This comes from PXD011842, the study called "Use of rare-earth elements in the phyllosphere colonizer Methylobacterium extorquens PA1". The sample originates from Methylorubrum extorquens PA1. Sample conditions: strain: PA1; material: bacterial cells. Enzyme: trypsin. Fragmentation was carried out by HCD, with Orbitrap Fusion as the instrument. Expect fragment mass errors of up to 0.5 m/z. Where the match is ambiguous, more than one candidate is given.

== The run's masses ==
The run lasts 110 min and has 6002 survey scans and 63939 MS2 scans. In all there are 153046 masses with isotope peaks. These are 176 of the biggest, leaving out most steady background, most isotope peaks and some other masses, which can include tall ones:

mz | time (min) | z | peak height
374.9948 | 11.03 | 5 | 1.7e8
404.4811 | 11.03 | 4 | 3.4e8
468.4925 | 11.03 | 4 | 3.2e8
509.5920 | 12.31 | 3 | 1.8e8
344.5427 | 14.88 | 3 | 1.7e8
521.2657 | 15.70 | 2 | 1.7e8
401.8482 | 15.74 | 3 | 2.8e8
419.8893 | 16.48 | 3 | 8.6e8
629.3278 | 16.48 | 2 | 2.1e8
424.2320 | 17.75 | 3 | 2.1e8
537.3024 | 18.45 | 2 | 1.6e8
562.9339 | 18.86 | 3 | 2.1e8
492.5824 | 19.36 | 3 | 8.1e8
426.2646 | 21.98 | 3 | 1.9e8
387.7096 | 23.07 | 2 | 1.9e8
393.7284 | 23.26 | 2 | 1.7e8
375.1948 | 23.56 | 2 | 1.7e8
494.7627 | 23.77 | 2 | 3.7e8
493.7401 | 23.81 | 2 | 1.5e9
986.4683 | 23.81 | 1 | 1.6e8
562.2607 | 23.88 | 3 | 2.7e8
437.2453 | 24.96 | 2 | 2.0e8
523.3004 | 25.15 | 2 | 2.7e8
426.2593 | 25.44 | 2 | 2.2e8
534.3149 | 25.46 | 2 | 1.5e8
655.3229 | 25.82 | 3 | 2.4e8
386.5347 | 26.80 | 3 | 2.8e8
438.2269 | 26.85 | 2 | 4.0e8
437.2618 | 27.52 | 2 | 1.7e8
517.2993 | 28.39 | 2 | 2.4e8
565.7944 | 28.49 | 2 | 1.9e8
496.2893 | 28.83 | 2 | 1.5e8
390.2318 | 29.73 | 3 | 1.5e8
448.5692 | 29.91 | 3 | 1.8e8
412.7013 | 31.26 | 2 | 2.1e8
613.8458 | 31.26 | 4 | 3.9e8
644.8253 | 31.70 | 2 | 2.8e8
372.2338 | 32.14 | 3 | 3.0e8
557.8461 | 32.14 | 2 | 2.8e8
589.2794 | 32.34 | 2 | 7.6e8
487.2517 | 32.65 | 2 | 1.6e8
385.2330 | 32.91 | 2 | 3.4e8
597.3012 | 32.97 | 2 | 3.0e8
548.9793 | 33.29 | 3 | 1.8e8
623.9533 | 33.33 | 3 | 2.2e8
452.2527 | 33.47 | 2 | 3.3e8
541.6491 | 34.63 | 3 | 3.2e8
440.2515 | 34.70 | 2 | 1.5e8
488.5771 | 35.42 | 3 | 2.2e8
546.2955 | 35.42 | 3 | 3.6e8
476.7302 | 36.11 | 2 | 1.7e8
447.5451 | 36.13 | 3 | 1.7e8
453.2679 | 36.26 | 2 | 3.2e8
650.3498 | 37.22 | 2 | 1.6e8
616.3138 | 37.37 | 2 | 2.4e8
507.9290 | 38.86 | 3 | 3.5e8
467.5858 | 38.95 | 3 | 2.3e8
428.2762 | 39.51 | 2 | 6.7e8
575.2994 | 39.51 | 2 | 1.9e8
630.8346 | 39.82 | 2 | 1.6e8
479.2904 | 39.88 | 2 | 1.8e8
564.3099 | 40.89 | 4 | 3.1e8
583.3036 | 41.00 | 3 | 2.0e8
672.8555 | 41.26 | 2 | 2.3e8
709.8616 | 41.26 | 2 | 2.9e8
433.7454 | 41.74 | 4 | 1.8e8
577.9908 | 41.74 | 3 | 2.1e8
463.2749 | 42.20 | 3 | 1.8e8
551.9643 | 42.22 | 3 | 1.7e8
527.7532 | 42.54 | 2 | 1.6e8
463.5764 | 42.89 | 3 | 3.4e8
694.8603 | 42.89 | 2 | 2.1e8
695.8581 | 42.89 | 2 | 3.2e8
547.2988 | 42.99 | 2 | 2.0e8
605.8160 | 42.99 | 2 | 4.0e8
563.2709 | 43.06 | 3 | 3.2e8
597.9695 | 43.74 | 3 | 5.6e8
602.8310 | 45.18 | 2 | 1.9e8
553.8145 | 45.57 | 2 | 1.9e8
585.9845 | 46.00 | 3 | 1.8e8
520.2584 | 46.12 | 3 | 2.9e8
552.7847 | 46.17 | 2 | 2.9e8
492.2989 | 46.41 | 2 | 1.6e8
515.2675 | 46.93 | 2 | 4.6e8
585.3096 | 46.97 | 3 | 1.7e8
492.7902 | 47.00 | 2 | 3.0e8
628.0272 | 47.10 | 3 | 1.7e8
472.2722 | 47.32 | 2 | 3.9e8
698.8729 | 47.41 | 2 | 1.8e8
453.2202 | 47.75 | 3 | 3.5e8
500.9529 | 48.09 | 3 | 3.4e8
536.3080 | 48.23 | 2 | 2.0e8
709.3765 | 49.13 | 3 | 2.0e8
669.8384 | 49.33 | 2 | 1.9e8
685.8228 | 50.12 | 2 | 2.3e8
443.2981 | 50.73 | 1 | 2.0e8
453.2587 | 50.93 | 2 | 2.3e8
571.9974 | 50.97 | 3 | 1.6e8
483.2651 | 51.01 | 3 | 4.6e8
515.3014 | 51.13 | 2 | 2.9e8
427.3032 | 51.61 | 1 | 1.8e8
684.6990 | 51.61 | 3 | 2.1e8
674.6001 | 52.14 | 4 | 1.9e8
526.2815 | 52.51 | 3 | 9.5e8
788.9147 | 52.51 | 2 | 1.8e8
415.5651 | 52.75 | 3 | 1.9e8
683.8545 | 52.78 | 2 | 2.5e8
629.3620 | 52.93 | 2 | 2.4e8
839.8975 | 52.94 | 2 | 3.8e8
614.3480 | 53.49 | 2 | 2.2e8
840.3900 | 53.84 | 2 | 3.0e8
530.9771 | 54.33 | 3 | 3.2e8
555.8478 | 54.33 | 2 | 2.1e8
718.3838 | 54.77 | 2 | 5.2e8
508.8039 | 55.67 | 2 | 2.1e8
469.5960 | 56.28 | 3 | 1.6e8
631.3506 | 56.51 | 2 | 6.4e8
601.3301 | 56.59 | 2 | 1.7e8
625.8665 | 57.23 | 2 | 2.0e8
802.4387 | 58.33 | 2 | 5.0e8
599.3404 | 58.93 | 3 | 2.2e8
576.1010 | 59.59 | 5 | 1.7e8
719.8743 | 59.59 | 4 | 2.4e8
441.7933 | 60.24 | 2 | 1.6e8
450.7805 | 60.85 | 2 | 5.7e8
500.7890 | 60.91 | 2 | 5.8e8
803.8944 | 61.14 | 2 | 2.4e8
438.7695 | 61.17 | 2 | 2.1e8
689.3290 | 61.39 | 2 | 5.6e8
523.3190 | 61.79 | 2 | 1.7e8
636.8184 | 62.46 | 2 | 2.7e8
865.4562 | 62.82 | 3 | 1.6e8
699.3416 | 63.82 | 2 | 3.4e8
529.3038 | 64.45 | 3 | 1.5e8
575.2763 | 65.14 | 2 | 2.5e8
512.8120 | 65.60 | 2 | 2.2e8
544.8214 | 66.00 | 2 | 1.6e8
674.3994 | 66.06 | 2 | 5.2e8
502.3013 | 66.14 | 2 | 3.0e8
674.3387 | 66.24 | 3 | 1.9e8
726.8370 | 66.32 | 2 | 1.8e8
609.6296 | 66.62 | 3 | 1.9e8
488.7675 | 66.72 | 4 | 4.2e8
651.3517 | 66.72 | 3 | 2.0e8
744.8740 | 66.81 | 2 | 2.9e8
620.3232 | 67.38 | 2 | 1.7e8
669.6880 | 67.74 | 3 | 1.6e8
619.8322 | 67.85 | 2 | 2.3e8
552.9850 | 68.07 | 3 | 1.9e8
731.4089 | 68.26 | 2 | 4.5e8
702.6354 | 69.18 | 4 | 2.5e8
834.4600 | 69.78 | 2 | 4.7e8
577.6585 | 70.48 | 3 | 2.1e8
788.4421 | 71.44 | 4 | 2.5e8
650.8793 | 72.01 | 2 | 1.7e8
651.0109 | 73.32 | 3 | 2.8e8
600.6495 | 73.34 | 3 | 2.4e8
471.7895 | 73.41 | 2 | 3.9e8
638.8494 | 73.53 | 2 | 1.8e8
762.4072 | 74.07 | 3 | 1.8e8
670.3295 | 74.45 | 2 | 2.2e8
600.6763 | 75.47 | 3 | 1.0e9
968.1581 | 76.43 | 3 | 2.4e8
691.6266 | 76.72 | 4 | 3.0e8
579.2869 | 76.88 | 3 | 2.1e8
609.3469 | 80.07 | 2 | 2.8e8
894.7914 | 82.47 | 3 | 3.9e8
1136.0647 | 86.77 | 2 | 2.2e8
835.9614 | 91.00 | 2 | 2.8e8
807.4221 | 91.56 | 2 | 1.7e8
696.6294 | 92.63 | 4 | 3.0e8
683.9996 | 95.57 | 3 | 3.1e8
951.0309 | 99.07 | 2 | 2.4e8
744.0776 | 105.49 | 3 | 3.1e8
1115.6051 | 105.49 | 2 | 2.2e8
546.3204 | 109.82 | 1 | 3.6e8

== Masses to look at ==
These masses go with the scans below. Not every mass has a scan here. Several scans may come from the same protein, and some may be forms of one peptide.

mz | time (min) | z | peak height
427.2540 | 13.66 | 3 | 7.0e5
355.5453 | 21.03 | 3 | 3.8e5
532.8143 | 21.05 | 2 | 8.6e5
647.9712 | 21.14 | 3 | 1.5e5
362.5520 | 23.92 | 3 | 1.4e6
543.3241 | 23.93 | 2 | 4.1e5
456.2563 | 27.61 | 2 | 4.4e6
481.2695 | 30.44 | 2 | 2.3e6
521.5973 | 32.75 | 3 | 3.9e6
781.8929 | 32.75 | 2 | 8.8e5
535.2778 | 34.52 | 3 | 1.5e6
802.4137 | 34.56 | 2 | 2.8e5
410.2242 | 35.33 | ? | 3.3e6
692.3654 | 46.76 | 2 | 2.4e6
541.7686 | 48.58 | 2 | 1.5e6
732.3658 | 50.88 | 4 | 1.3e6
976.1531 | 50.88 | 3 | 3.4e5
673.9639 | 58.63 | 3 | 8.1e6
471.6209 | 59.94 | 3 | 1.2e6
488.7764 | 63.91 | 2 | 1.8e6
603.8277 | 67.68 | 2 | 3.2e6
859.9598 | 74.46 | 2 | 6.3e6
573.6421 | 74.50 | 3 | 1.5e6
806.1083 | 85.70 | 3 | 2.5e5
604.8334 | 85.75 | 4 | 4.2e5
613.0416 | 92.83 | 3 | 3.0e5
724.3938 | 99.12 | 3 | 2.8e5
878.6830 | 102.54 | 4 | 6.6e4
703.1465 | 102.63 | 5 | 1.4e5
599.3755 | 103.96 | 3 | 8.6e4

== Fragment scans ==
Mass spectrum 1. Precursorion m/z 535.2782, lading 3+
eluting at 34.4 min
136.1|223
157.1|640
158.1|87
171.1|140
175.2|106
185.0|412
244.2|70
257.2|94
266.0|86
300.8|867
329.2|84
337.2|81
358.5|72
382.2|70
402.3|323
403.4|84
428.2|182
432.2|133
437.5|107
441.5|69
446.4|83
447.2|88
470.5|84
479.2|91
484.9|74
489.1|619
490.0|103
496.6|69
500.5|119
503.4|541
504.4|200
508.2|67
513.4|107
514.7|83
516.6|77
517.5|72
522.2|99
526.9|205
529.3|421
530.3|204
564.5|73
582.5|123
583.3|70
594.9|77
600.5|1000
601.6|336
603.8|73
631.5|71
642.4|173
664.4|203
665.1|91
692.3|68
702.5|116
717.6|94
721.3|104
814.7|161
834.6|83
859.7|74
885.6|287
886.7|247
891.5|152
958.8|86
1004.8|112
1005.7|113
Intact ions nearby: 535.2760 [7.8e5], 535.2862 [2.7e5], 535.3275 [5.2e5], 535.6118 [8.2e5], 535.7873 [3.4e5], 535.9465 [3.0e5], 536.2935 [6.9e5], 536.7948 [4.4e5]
Ion assignments:
mz,ion
136.1,imm. Y
157.1,y1-18
175.2,y1
257.2,y2-17
300.8,y6^2
402.3,y4
403.4,y4 13C
446.4,b8^2
503.4,y5
504.4,y5 13C
529.3,parent-18^3
600.5,y6
601.6,y6 13C
702.5,b6-17
721.3,y14^2
834.6,b7
885.6,y9
891.5,b8
Peptide candidates:
  YNTRPSDGLPTGAVR, probability 0.95

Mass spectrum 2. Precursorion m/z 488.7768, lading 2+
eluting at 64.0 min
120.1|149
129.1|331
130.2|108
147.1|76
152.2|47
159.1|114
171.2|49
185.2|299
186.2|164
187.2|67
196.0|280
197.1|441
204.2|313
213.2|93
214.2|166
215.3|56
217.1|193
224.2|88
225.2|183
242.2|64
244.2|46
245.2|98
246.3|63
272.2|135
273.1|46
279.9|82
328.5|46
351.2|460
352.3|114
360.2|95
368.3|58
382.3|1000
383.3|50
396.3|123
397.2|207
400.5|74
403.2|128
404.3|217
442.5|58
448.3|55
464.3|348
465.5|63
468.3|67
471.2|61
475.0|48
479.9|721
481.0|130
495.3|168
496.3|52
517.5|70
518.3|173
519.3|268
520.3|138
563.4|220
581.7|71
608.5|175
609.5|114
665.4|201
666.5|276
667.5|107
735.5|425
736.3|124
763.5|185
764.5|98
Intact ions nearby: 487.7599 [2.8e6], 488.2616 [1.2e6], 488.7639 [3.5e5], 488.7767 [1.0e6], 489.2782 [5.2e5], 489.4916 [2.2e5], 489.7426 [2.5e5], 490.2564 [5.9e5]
Ion assignments:
mz,ion
120.1,imm. F
129.1,y1-18
147.1,y1
204.2,y2
214.2,a2
224.2,b2-18
225.2,b2-17
242.2,b2
351.2,y3
352.3,y3 13C
368.3,y7^2
396.3,b4-18
397.2,b4-17
464.3,y4
465.5,y4 13C
479.9,parent-18^2
495.3,b5-18
563.4,y5
735.5,y7
736.3,y7 13C
Peptide candidates:
  QIGDVLFGK, probability 0.99

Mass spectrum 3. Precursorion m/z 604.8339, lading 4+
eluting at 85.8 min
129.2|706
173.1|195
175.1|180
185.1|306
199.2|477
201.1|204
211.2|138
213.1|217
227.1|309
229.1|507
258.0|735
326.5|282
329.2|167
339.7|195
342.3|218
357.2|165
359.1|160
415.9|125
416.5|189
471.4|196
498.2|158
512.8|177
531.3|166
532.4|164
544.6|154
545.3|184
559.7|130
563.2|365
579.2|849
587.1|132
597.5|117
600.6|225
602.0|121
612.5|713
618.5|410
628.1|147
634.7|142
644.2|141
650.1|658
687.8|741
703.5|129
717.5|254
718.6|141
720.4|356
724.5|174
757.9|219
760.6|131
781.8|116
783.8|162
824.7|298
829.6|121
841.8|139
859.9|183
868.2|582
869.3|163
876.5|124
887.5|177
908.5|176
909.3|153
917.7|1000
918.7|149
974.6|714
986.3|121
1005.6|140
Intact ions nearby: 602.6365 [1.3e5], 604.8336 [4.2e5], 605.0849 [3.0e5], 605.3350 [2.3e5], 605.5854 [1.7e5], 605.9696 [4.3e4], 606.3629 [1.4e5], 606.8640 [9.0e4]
Ion assignments:
mz,ion
129.2,b2
175.1,y1
258.0,b3
357.2,b4
415.9,y7^2
416.5,y3
531.3,y4
579.2,y15^3
602.0,y10^2
618.5,y5
650.1,y17^3
687.8,y18^3
717.5,y6
718.6,y6 13C
824.7,y14^2
868.2,y15^2
917.7,y16^2
Peptide candidates:
  GAEVIIVSSDKDLMQLVSDKIR, probability 0.99

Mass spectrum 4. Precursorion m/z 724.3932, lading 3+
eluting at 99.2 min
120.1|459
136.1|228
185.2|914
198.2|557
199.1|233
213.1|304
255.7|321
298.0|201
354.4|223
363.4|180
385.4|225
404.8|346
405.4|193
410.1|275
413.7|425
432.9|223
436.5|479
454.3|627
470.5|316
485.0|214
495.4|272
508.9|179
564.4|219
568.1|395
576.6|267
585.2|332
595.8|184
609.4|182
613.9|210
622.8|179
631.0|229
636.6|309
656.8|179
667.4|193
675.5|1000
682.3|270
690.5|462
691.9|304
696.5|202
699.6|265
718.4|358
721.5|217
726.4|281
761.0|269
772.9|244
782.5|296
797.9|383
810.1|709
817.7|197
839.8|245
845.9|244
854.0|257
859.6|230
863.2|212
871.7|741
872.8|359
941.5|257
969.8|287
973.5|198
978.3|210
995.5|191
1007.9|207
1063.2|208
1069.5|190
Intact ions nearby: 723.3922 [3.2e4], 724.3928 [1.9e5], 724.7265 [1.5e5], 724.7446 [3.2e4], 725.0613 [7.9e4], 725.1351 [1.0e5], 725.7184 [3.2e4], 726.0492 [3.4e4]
Ion assignments:
mz,ion
120.1,imm. F
363.4,b7^2
413.7,b8^2
436.5,y8^2
675.5,y6
690.5,b13-18^2
699.6,b13^2
718.4,parent-18^3
810.1,y15^2
871.7,y8
872.8,y8 13C
1007.9,y19^2
Peptide candidates:
  RAPDLTATVFDLPVVC[Carbamidomethyl]ALGR, probability 0.90

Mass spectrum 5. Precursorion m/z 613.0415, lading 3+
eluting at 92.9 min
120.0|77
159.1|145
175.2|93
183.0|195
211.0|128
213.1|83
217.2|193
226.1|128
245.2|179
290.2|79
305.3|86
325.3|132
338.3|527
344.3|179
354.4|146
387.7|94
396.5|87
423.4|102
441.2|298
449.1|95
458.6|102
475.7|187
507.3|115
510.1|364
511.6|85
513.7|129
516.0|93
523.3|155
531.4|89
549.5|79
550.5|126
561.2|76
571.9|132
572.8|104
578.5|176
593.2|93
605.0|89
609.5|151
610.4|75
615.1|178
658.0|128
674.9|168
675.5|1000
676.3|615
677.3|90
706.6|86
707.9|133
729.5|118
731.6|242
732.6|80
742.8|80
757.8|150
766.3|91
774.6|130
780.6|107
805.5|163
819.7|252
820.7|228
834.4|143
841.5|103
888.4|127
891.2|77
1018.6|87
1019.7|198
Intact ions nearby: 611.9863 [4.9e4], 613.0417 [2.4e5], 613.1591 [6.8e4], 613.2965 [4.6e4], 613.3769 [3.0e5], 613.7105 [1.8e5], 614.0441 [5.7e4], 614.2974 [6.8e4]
Ion assignments:
mz,ion
120.0,imm. F
175.2,y1
290.2,y5^2
338.3,y6^2
423.4,b4
507.3,y4
510.1,y9^2
578.5,y5
609.5,b6
610.4,b6 13C
615.1,y11^2
675.5,y6
706.6,b7
707.9,y13^2
757.8,y14^2
774.6,y7
819.7,b8
1018.6,y9
Peptide candidates:
  LPLVVSPLPFVPAGFKR, probability 0.99

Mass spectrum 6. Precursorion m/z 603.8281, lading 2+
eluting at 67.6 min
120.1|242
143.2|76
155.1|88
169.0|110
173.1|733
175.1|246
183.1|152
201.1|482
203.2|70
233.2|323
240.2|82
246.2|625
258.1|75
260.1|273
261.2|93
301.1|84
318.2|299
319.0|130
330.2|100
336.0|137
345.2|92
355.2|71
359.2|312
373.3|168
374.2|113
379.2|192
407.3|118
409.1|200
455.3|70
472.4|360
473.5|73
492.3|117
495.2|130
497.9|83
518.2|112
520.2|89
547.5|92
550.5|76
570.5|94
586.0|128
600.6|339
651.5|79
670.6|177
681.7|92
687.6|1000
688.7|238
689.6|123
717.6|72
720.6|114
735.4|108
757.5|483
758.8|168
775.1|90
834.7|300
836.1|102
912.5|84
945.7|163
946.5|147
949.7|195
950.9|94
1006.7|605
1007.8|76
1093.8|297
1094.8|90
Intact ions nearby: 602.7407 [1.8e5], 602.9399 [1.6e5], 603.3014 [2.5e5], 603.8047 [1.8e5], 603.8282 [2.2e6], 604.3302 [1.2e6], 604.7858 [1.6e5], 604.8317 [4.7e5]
Ion assignments:
mz,ion
120.1,imm. F
173.1,a2
175.1,y1
183.1,b2-18
201.1,b2
240.2,b3-18
246.2,y2
258.1,b3
301.1,y5^2
345.2,a4
355.2,b4-18
359.2,y3
373.3,b4
455.3,y4-17
472.4,y4
473.5,y4 13C
520.2,b5
547.5,y10^2
600.6,y5
687.6,y6
688.7,y6 13C
717.6,b7-18
735.4,b7
834.7,y7
949.7,y8
950.9,y8 13C
1006.7,y9
1007.8,y9 13C
1093.8,y10
1094.8,y10 13C
Peptide candidates:
  LSGDFSQILAR, probability 0.99

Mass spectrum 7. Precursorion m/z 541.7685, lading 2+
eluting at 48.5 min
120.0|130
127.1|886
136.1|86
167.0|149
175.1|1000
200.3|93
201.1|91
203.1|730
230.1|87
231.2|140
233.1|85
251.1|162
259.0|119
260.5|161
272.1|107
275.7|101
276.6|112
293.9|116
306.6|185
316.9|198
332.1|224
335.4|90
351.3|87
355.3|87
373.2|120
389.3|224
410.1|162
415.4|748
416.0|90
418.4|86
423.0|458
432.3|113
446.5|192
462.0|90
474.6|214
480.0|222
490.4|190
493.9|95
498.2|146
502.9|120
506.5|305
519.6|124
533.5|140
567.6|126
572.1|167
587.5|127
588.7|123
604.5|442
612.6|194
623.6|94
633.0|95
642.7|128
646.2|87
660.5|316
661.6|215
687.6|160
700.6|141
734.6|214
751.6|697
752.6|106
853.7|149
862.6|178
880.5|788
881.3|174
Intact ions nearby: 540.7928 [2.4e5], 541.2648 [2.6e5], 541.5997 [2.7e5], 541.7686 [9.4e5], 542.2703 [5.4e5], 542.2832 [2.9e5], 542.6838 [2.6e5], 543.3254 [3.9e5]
Ion assignments:
mz,ion
120.0,imm. F
175.1,y1 or a2
203.1,b2
332.1,b3
389.3,y3
490.4,y4
506.5,y8^2
604.5,y5
751.6,y6
752.6,y6 13C
880.5,y7
Peptide candidates:
  AMEFNTLTR, probability 0.99

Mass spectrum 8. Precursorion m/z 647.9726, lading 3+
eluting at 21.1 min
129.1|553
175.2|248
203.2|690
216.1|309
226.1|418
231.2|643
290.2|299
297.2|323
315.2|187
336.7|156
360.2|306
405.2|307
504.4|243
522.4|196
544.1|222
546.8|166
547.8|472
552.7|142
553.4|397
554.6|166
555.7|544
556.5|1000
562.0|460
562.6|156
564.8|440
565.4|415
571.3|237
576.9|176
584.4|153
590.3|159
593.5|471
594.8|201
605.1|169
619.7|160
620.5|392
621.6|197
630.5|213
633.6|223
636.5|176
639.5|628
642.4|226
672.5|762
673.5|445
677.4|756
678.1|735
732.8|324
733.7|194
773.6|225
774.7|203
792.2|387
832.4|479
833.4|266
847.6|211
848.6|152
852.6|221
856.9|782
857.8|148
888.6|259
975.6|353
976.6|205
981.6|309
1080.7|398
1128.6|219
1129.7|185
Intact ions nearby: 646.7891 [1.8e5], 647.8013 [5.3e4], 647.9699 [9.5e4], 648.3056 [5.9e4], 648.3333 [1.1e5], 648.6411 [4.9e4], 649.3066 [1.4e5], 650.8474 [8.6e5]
Ion assignments:
mz,ion
175.2,y1
203.2,a2 or y3^2
231.2,b2
290.2,y2
360.2,b3
405.2,y3
546.8,b10-18^2
555.7,b10^2
564.8,y10^2
571.3,b5-18 or y15^3
636.5,y5
677.4,y12^2
792.2,y14^2
832.4,y7
833.4,y7 13C
847.6,y15-18^2
856.9,y15^2
1128.6,y10
1129.7,y10 13C
Peptide candidates:
  TEETQPQPAKPVC[Carbamidomethyl]ADDR, probability 0.99

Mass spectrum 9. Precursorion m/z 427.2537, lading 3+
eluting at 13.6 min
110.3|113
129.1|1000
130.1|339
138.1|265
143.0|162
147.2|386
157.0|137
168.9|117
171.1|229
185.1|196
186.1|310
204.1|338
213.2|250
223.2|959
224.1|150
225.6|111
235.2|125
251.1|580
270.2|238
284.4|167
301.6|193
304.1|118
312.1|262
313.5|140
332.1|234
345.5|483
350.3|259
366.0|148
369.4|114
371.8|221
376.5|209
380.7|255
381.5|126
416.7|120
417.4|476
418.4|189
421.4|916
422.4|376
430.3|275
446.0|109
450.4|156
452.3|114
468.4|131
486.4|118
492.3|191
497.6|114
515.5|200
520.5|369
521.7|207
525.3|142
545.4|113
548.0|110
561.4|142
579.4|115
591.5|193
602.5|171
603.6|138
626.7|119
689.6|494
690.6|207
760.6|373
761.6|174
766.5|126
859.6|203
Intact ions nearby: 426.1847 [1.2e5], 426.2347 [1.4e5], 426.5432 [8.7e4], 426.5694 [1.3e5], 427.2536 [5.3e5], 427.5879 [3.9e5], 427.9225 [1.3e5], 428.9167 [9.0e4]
Ion assignments:
mz,ion
147.2,y1
204.1,y2
223.2,a2
345.5,y8^2
350.3,b3
417.4,y5
418.4,y5 13C
421.4,b4
430.3,y10^2
515.5,y12^2
520.5,b5
545.4,y6
591.5,b6
602.5,y7
689.6,y8
690.6,y8 13C
760.6,y9
761.6,y9 13C
859.6,y10
Peptide candidates:
  HIVAVASGKGGVGK, probability 0.99

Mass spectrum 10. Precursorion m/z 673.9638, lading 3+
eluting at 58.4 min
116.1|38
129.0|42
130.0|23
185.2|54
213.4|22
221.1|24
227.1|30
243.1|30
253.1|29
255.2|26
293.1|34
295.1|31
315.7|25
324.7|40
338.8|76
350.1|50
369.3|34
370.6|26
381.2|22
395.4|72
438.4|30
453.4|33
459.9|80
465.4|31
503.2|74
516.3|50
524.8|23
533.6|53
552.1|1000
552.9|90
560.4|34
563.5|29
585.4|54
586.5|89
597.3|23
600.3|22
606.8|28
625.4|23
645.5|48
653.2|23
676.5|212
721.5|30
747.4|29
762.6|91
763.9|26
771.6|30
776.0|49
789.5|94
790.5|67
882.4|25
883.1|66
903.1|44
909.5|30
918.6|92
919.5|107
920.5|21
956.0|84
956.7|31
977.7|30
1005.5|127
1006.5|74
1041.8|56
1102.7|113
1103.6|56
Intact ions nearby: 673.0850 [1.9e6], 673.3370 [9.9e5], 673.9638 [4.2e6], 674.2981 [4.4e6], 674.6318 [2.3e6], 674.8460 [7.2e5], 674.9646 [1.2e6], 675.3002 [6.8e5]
Ion assignments: none made
Peptide candidates: not identified

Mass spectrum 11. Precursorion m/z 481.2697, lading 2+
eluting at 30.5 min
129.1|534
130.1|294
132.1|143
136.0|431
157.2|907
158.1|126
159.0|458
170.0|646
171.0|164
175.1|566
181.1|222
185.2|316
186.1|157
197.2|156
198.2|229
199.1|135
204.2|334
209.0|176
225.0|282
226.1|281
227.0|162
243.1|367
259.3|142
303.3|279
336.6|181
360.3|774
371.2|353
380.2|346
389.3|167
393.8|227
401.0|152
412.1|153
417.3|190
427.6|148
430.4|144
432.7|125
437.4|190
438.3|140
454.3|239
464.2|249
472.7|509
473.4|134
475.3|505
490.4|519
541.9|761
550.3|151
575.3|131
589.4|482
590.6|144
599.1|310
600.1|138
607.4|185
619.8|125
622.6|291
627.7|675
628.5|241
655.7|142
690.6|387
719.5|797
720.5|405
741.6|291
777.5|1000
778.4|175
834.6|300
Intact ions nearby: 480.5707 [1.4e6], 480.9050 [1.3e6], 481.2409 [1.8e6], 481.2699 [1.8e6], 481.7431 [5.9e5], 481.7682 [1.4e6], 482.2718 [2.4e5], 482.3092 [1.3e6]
Ion assignments:
mz,ion
157.2,a2 or y1-18
175.1,y1
185.2,b2
389.3,y3
454.3,b5-18
472.7,parent-18^2
490.4,y4
589.4,y5
590.6,y5 13C
690.6,y6
777.5,y7
778.4,y7 13C
Peptide candidates:
  ALSTVTVDR, probability 0.99

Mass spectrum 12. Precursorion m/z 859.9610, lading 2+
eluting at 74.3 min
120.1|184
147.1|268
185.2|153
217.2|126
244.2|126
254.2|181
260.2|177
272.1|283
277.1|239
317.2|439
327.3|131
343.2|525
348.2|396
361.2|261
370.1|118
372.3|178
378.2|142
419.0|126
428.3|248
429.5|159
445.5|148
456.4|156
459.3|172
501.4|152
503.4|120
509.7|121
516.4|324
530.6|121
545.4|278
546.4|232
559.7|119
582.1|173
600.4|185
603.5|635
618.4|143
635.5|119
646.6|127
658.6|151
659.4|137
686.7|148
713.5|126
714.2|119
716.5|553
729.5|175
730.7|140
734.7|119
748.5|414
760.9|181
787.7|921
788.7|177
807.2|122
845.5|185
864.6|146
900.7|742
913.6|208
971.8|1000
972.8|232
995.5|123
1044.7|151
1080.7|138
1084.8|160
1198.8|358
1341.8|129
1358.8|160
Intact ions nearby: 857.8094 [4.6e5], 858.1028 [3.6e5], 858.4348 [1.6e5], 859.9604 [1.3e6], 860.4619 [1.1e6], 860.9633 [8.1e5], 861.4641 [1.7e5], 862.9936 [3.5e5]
Ion assignments:
mz,ion
147.1,y1
260.2,y2
272.1,b3-18
317.2,y3
343.2,b4-18
361.2,b4
428.3,y4-17
445.5,y4
503.4,b5-18
516.4,y5
603.5,y6
618.4,b6-17
635.5,b6
716.5,y7
748.5,b7
787.7,y8
788.7,y8 13C
900.7,y9
971.8,y10
972.8,y10 13C
1084.8,y11
1198.8,y12
1341.8,y13-17
1358.8,y13
Peptide candidates:
  STTAC[Carbamidomethyl]NLALALSAQGLK, probability 0.99

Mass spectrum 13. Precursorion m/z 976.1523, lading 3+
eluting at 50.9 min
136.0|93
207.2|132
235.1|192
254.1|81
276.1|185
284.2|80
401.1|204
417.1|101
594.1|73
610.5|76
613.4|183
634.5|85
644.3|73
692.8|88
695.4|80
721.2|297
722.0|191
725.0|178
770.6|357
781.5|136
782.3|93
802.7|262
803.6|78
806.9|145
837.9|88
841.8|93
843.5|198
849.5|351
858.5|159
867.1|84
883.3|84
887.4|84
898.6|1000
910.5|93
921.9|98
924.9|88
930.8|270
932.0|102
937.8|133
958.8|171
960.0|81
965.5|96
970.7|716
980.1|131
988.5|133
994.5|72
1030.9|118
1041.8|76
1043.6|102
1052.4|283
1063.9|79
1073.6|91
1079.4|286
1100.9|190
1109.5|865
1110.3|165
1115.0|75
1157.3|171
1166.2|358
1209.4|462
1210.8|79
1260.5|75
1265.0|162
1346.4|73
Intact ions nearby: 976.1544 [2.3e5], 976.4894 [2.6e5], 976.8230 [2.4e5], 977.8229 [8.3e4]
Ion assignments:
mz,ion
136.0,imm. Y
207.2,a2
235.1,b2
613.4,y12^2
695.4,y7-18
721.2,y14^2
770.6,y8
802.7,y15^2
849.5,y23^3
930.8,y17^2
988.5,y18^2
1052.4,y19^2 or y11-17
1079.4,b18^2
1109.5,y20^2
1209.4,y22^2
Peptide candidates:
  AYFQSINQDQKYNTRPSDGLPTGAVR, probability 0.90

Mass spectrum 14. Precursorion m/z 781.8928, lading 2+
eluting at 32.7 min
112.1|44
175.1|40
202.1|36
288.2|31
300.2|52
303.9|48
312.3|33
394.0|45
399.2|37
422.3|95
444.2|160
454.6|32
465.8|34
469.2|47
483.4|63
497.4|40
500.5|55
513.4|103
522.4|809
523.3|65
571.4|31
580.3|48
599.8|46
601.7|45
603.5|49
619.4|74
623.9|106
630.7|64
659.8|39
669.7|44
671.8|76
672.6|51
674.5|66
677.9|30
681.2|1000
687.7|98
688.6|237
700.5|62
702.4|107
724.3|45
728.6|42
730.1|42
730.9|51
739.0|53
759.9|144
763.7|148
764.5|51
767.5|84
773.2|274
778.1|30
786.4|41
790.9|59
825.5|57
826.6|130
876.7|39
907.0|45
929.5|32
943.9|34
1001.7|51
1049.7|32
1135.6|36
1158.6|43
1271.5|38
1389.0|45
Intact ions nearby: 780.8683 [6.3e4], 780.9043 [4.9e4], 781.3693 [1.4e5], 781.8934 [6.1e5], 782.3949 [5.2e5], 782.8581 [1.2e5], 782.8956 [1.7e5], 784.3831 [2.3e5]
Ion assignments:
mz,ion
288.2,y2
303.9,b3
422.3,y8^2
444.2,y3
513.4,y10-18^2
522.4,y10^2
681.2,y13^2
702.4,b7-18
773.2,parent-18^2
786.4,y7
825.5,y8-18
826.6,y8-17
929.5,b10-18
1158.6,y11
Peptide candidates:
  SDTTDTVGVAGDRIR, probability 0.99

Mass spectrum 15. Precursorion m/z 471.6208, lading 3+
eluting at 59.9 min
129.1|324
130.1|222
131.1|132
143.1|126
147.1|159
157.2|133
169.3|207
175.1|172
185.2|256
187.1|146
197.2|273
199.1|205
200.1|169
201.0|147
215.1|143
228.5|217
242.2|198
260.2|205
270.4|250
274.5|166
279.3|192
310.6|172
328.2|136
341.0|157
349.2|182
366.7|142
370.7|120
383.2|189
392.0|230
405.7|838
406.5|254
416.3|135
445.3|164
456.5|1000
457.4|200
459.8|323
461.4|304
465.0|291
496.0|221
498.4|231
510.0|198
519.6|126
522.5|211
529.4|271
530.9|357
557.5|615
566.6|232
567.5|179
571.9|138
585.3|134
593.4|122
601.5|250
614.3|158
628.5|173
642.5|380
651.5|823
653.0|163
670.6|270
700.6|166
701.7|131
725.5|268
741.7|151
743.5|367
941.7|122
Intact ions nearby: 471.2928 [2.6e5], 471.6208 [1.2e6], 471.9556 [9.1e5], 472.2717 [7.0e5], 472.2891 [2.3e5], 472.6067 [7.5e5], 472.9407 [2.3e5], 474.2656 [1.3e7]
Ion assignments:
mz,ion
147.1,y1
270.4,b2
279.3,y5^2
456.5,y4
457.4,y4 13C
498.4,b4
557.5,y5
642.5,b6
670.6,y6
725.5,b7-18
743.5,b7
Peptide candidates:
  LRLDSGTLTPVLK, probability 0.99

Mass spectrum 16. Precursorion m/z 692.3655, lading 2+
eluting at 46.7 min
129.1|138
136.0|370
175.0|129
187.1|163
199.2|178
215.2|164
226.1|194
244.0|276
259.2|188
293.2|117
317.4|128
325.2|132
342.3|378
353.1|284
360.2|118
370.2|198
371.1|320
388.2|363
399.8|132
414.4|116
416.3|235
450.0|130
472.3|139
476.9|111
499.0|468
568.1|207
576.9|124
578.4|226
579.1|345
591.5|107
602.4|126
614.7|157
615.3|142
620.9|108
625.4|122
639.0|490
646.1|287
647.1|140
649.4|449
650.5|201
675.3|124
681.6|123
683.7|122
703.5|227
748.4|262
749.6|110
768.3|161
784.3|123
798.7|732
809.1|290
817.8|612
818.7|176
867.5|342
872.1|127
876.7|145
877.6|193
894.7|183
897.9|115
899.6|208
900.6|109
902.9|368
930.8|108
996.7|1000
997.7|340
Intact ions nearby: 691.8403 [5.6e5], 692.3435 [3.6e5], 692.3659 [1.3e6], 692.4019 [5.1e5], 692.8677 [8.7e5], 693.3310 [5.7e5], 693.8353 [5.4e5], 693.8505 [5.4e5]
Ion assignments:
mz,ion
175.0,y1
259.2,b3
360.2,a4
370.2,b4-18
388.2,b4
399.8,y8^2
416.3,y4
499.0,y10^2
683.7,parent-18^2
798.7,y8
899.6,y9
900.6,y9 13C
996.7,y10
997.7,y10 13C
Peptide candidates:
  GSNEPTPATLVAAR, probability 0.99

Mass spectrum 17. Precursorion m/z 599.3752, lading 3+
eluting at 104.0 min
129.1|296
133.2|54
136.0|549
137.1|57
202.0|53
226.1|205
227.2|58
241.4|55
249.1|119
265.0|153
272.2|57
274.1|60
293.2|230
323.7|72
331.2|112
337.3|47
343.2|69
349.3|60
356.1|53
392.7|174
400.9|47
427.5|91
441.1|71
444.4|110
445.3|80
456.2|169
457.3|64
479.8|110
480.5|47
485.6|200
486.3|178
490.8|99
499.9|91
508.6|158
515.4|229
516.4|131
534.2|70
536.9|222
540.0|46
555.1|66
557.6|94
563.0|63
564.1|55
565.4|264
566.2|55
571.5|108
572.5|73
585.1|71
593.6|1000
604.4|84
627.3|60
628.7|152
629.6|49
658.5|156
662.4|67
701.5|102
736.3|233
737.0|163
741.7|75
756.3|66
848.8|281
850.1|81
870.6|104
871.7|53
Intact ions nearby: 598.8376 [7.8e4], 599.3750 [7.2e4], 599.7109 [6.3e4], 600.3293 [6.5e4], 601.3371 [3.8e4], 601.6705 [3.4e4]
Ion assignments: none made
Peptide candidates: no confident match

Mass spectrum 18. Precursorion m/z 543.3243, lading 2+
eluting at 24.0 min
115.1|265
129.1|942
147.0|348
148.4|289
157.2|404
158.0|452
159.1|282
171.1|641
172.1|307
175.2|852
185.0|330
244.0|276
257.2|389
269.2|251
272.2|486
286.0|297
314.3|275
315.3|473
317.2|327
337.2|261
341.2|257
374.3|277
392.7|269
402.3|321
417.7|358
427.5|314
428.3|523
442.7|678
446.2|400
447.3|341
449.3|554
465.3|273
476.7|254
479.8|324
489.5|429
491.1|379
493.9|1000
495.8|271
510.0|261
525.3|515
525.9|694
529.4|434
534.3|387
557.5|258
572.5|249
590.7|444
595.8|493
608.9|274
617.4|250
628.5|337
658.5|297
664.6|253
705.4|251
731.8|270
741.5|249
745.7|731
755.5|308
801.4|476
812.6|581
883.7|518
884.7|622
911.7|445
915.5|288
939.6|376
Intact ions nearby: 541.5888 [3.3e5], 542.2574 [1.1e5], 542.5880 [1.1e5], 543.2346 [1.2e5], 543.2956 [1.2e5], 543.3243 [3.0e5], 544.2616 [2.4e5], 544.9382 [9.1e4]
Ion assignments:
mz,ion
157.2,a2
175.2,y1
341.2,b3
428.3,b4
529.4,y5
534.3,parent-18^2
557.5,b5
658.5,y6
741.5,b7
812.6,b8
911.7,b9
Peptide candidates:
  ALRSEAIAVR, probability 0.99

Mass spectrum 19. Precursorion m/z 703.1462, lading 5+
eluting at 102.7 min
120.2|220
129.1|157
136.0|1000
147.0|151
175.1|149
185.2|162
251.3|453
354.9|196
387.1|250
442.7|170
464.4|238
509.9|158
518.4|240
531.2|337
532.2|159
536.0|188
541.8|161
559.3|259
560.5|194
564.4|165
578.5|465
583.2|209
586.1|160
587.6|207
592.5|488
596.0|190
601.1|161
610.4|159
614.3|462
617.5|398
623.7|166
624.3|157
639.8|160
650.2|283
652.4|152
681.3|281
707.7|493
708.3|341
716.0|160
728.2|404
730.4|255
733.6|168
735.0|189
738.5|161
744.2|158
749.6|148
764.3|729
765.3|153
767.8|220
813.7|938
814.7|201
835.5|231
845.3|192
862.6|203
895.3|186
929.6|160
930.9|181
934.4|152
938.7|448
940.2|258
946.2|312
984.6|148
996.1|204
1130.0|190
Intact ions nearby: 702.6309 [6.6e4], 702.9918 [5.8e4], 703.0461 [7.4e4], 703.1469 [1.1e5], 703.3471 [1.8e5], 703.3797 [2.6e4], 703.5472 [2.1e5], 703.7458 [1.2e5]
Ion assignments:
mz,ion
120.2,imm. F
136.0,imm. Y
175.1,y1
614.3,y12^2
707.7,y14^2
813.7,y16^2
862.6,b15^2
895.3,y17^2
938.7,y18^2
984.6,b17-18^2
Peptide candidates:
  YGIDVRPFDDTMLISYVLDAGKGGHGMDELAR, probability 0.90

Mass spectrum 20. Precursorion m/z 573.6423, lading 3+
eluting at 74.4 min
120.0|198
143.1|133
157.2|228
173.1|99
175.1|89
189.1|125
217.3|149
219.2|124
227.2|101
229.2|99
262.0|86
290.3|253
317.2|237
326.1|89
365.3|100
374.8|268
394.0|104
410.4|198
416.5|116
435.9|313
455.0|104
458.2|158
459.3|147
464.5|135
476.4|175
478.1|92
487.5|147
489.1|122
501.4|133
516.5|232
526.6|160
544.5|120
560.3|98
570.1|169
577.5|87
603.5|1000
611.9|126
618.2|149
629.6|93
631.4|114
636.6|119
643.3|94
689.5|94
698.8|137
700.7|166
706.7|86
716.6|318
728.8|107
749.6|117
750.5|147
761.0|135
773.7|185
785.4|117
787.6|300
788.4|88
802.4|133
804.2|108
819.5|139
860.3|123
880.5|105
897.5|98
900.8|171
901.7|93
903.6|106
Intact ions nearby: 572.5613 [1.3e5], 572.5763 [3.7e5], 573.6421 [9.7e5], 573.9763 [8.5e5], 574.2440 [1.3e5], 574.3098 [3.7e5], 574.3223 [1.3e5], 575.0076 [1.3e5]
Same neutral mass as scan 12, at another charge and at about the same time. Recurring here: scan 12's y5, y6, y7 and y9.
Ion assignments:
mz,ion
290.3,b3
410.4,b8^2
516.5,y5
603.5,y6
716.6,y7
819.5,b8
900.8,y9
901.7,y9 13C
Peptide candidates:
  STTAC[Carbamidomethyl]NLALALSAQGLK, probability 0.99

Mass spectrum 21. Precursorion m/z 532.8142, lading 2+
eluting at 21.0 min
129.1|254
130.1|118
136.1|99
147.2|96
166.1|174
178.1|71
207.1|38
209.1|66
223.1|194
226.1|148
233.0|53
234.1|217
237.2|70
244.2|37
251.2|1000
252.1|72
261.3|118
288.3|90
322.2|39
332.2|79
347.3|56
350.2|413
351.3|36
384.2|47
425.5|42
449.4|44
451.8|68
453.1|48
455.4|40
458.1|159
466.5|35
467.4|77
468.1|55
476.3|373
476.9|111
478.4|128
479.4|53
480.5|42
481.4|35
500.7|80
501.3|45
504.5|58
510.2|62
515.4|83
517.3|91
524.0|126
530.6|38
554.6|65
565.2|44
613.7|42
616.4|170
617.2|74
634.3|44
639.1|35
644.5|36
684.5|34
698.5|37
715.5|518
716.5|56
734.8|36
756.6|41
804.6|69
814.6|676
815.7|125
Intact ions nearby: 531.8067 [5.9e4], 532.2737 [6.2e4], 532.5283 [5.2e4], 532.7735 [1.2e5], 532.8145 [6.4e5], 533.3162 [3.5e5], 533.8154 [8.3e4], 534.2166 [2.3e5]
Ion assignments:
mz,ion
129.1,y1-18
147.2,y1
223.1,a2
233.0,b2-18
244.2,y2-17
251.2,b2
261.3,y2
322.2,a3
350.2,b3
351.3,b3 13C
449.4,b4
476.3,y9^2
517.3,y5
524.0,parent-18^2
616.4,y6
644.5,b6-18
698.5,y7-17
715.5,y7
804.6,b8
814.6,y8
815.7,y8 13C
Peptide candidates:
  LHVVVNAANK, probability 0.99

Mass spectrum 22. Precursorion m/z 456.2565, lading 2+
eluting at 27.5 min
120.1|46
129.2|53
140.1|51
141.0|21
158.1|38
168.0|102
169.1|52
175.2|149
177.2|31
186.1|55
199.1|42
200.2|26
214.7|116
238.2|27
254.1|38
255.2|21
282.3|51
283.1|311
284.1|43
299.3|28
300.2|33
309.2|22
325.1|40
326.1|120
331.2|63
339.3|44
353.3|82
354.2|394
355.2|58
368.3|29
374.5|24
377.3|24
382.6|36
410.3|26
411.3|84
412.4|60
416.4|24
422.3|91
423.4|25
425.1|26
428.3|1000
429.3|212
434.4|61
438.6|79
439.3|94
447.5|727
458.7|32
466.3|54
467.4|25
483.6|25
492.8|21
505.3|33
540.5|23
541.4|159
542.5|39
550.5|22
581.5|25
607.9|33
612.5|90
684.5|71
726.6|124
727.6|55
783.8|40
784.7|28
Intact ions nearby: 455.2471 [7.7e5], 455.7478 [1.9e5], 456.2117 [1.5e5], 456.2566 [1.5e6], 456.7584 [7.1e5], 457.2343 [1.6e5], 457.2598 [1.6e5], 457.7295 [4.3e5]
Ion assignments:
mz,ion
168.0,b2-18
175.2,y1
186.1,b2
214.7,y4^2
283.1,b3-17
300.2,b3
331.2,y3
353.3,b4-18
354.2,b4-17
355.2,b4-17 13C
410.3,y4-18
411.3,y4-17
428.3,y4
429.3,y4 13C
447.5,parent-18^2
466.3,b5-18
541.4,y5
542.5,y5 13C
612.5,y6
726.6,y7
727.6,y7 13C
Peptide candidates:
  QGNALPGVR, probability 0.99

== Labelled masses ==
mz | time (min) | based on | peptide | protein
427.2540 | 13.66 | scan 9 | HIVAVASGKGGVGK | Iron-sulfur cluster carrier protein (A0AAX3WE89)
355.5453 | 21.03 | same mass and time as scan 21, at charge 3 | LHVVVNAANK | gcvT
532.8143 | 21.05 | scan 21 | LHVVVNAANK | gcvT
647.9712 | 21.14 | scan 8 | TEETQPQPAKPVC[Carbamidomethyl]ADDR | polA
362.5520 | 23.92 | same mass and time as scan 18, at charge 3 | ALRSEAIAVR | MarR family transcriptional regulator (A0A1S1PA27)
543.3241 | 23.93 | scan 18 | ALRSEAIAVR | MarR family transcriptional regulator (A0A1S1PA27)
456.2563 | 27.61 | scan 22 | QGNALPGVR | Iron-sulfur cluster carrier protein (A0AAX3WE89)
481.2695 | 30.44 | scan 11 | ALSTVTVDR | Iron-sulfur cluster carrier protein (A0AAX3WE89)
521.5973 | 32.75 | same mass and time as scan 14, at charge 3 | SDTTDTVGVAGDRIR | DUF2312 domain-containing protein (A0AAX3WFF4)
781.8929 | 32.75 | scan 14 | SDTTDTVGVAGDRIR | DUF2312 domain-containing protein (A0AAX3WFF4)
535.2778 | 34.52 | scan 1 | YNTRPSDGLPTGAVR | polA
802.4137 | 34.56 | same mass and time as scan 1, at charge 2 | YNTRPSDGLPTGAVR | polA
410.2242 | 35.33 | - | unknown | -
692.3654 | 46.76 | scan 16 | GSNEPTPATLVAAR | polA
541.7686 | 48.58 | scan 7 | AMEFNTLTR | polA
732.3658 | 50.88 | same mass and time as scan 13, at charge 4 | AYFQSINQDQKYNTRPSDGLPTGAVR | polA
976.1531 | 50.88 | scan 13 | AYFQSINQDQKYNTRPSDGLPTGAVR | polA
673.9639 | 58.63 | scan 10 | unknown | -
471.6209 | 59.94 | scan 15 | LRLDSGTLTPVLK | MarR family transcriptional regulator (A0A1S1PA27)
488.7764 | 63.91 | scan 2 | QIGDVLFGK | polA
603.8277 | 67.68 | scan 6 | LSGDFSQILAR | polA
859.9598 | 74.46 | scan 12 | STTAC[Carbamidomethyl]NLALALSAQGLK | Iron-sulfur cluster carrier protein (A0AAX3WE89)
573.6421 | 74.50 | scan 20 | STTAC[Carbamidomethyl]NLALALSAQGLK | Iron-sulfur cluster carrier protein (A0AAX3WE89)
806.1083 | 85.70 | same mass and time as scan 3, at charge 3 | GAEVIIVSSDKDLMQLVSDKIR | polA
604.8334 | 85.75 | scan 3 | GAEVIIVSSDKDLMQLVSDKIR | polA
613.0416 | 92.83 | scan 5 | LPLVVSPLPFVPAGFKR | gcvT
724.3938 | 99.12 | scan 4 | RAPDLTATVFDLPVVC[Carbamidomethyl]ALGR | O-methyltransferase family 2 (A0A2N9ARS0)
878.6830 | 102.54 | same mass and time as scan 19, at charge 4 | YGIDVRPFDDTMLISYVLDAGKGGHGMDELAR | polA
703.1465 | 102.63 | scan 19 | YGIDVRPFDDTMLISYVLDAGKGGHGMDELAR | polA
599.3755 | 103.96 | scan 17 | unknown | -

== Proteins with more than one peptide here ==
- Scans 1, 2, 3, 6, 7, 8, 13, 16 and 19: 9 peptides of DNA polymerase I (polA, B7KNU4, Methylorubrum extorquens). These scans cover residues 2-18, 31-56, 149-170, 306-314, 401-414, 547-578, 669-679 and 699-707 of its 1047 residues.
- Scans 5 and 21: 2 peptides of aminomethyltransferase (gcvT, A0AAX3WHI8, Methylorubrum extorquens). These scans cover residues 131-140 and 375-391 of its 392 residues.
- Scans 9, 11, 12, 20 and 22: 4 peptides of Iron-sulfur cluster carrier protein (KEC54_26185, A0AAX3WE89, Methylorubrum extorquens). These scans cover residues 11-19 and 107-146 of its 375 residues.
- Scans 15 and 18: 2 peptides of MarR family transcriptional regulator (BK022_02090, A0A1S1PA27, Methylorubrum extorquens). These scans cover residues 71-83 and 113-122 of its 154 residues.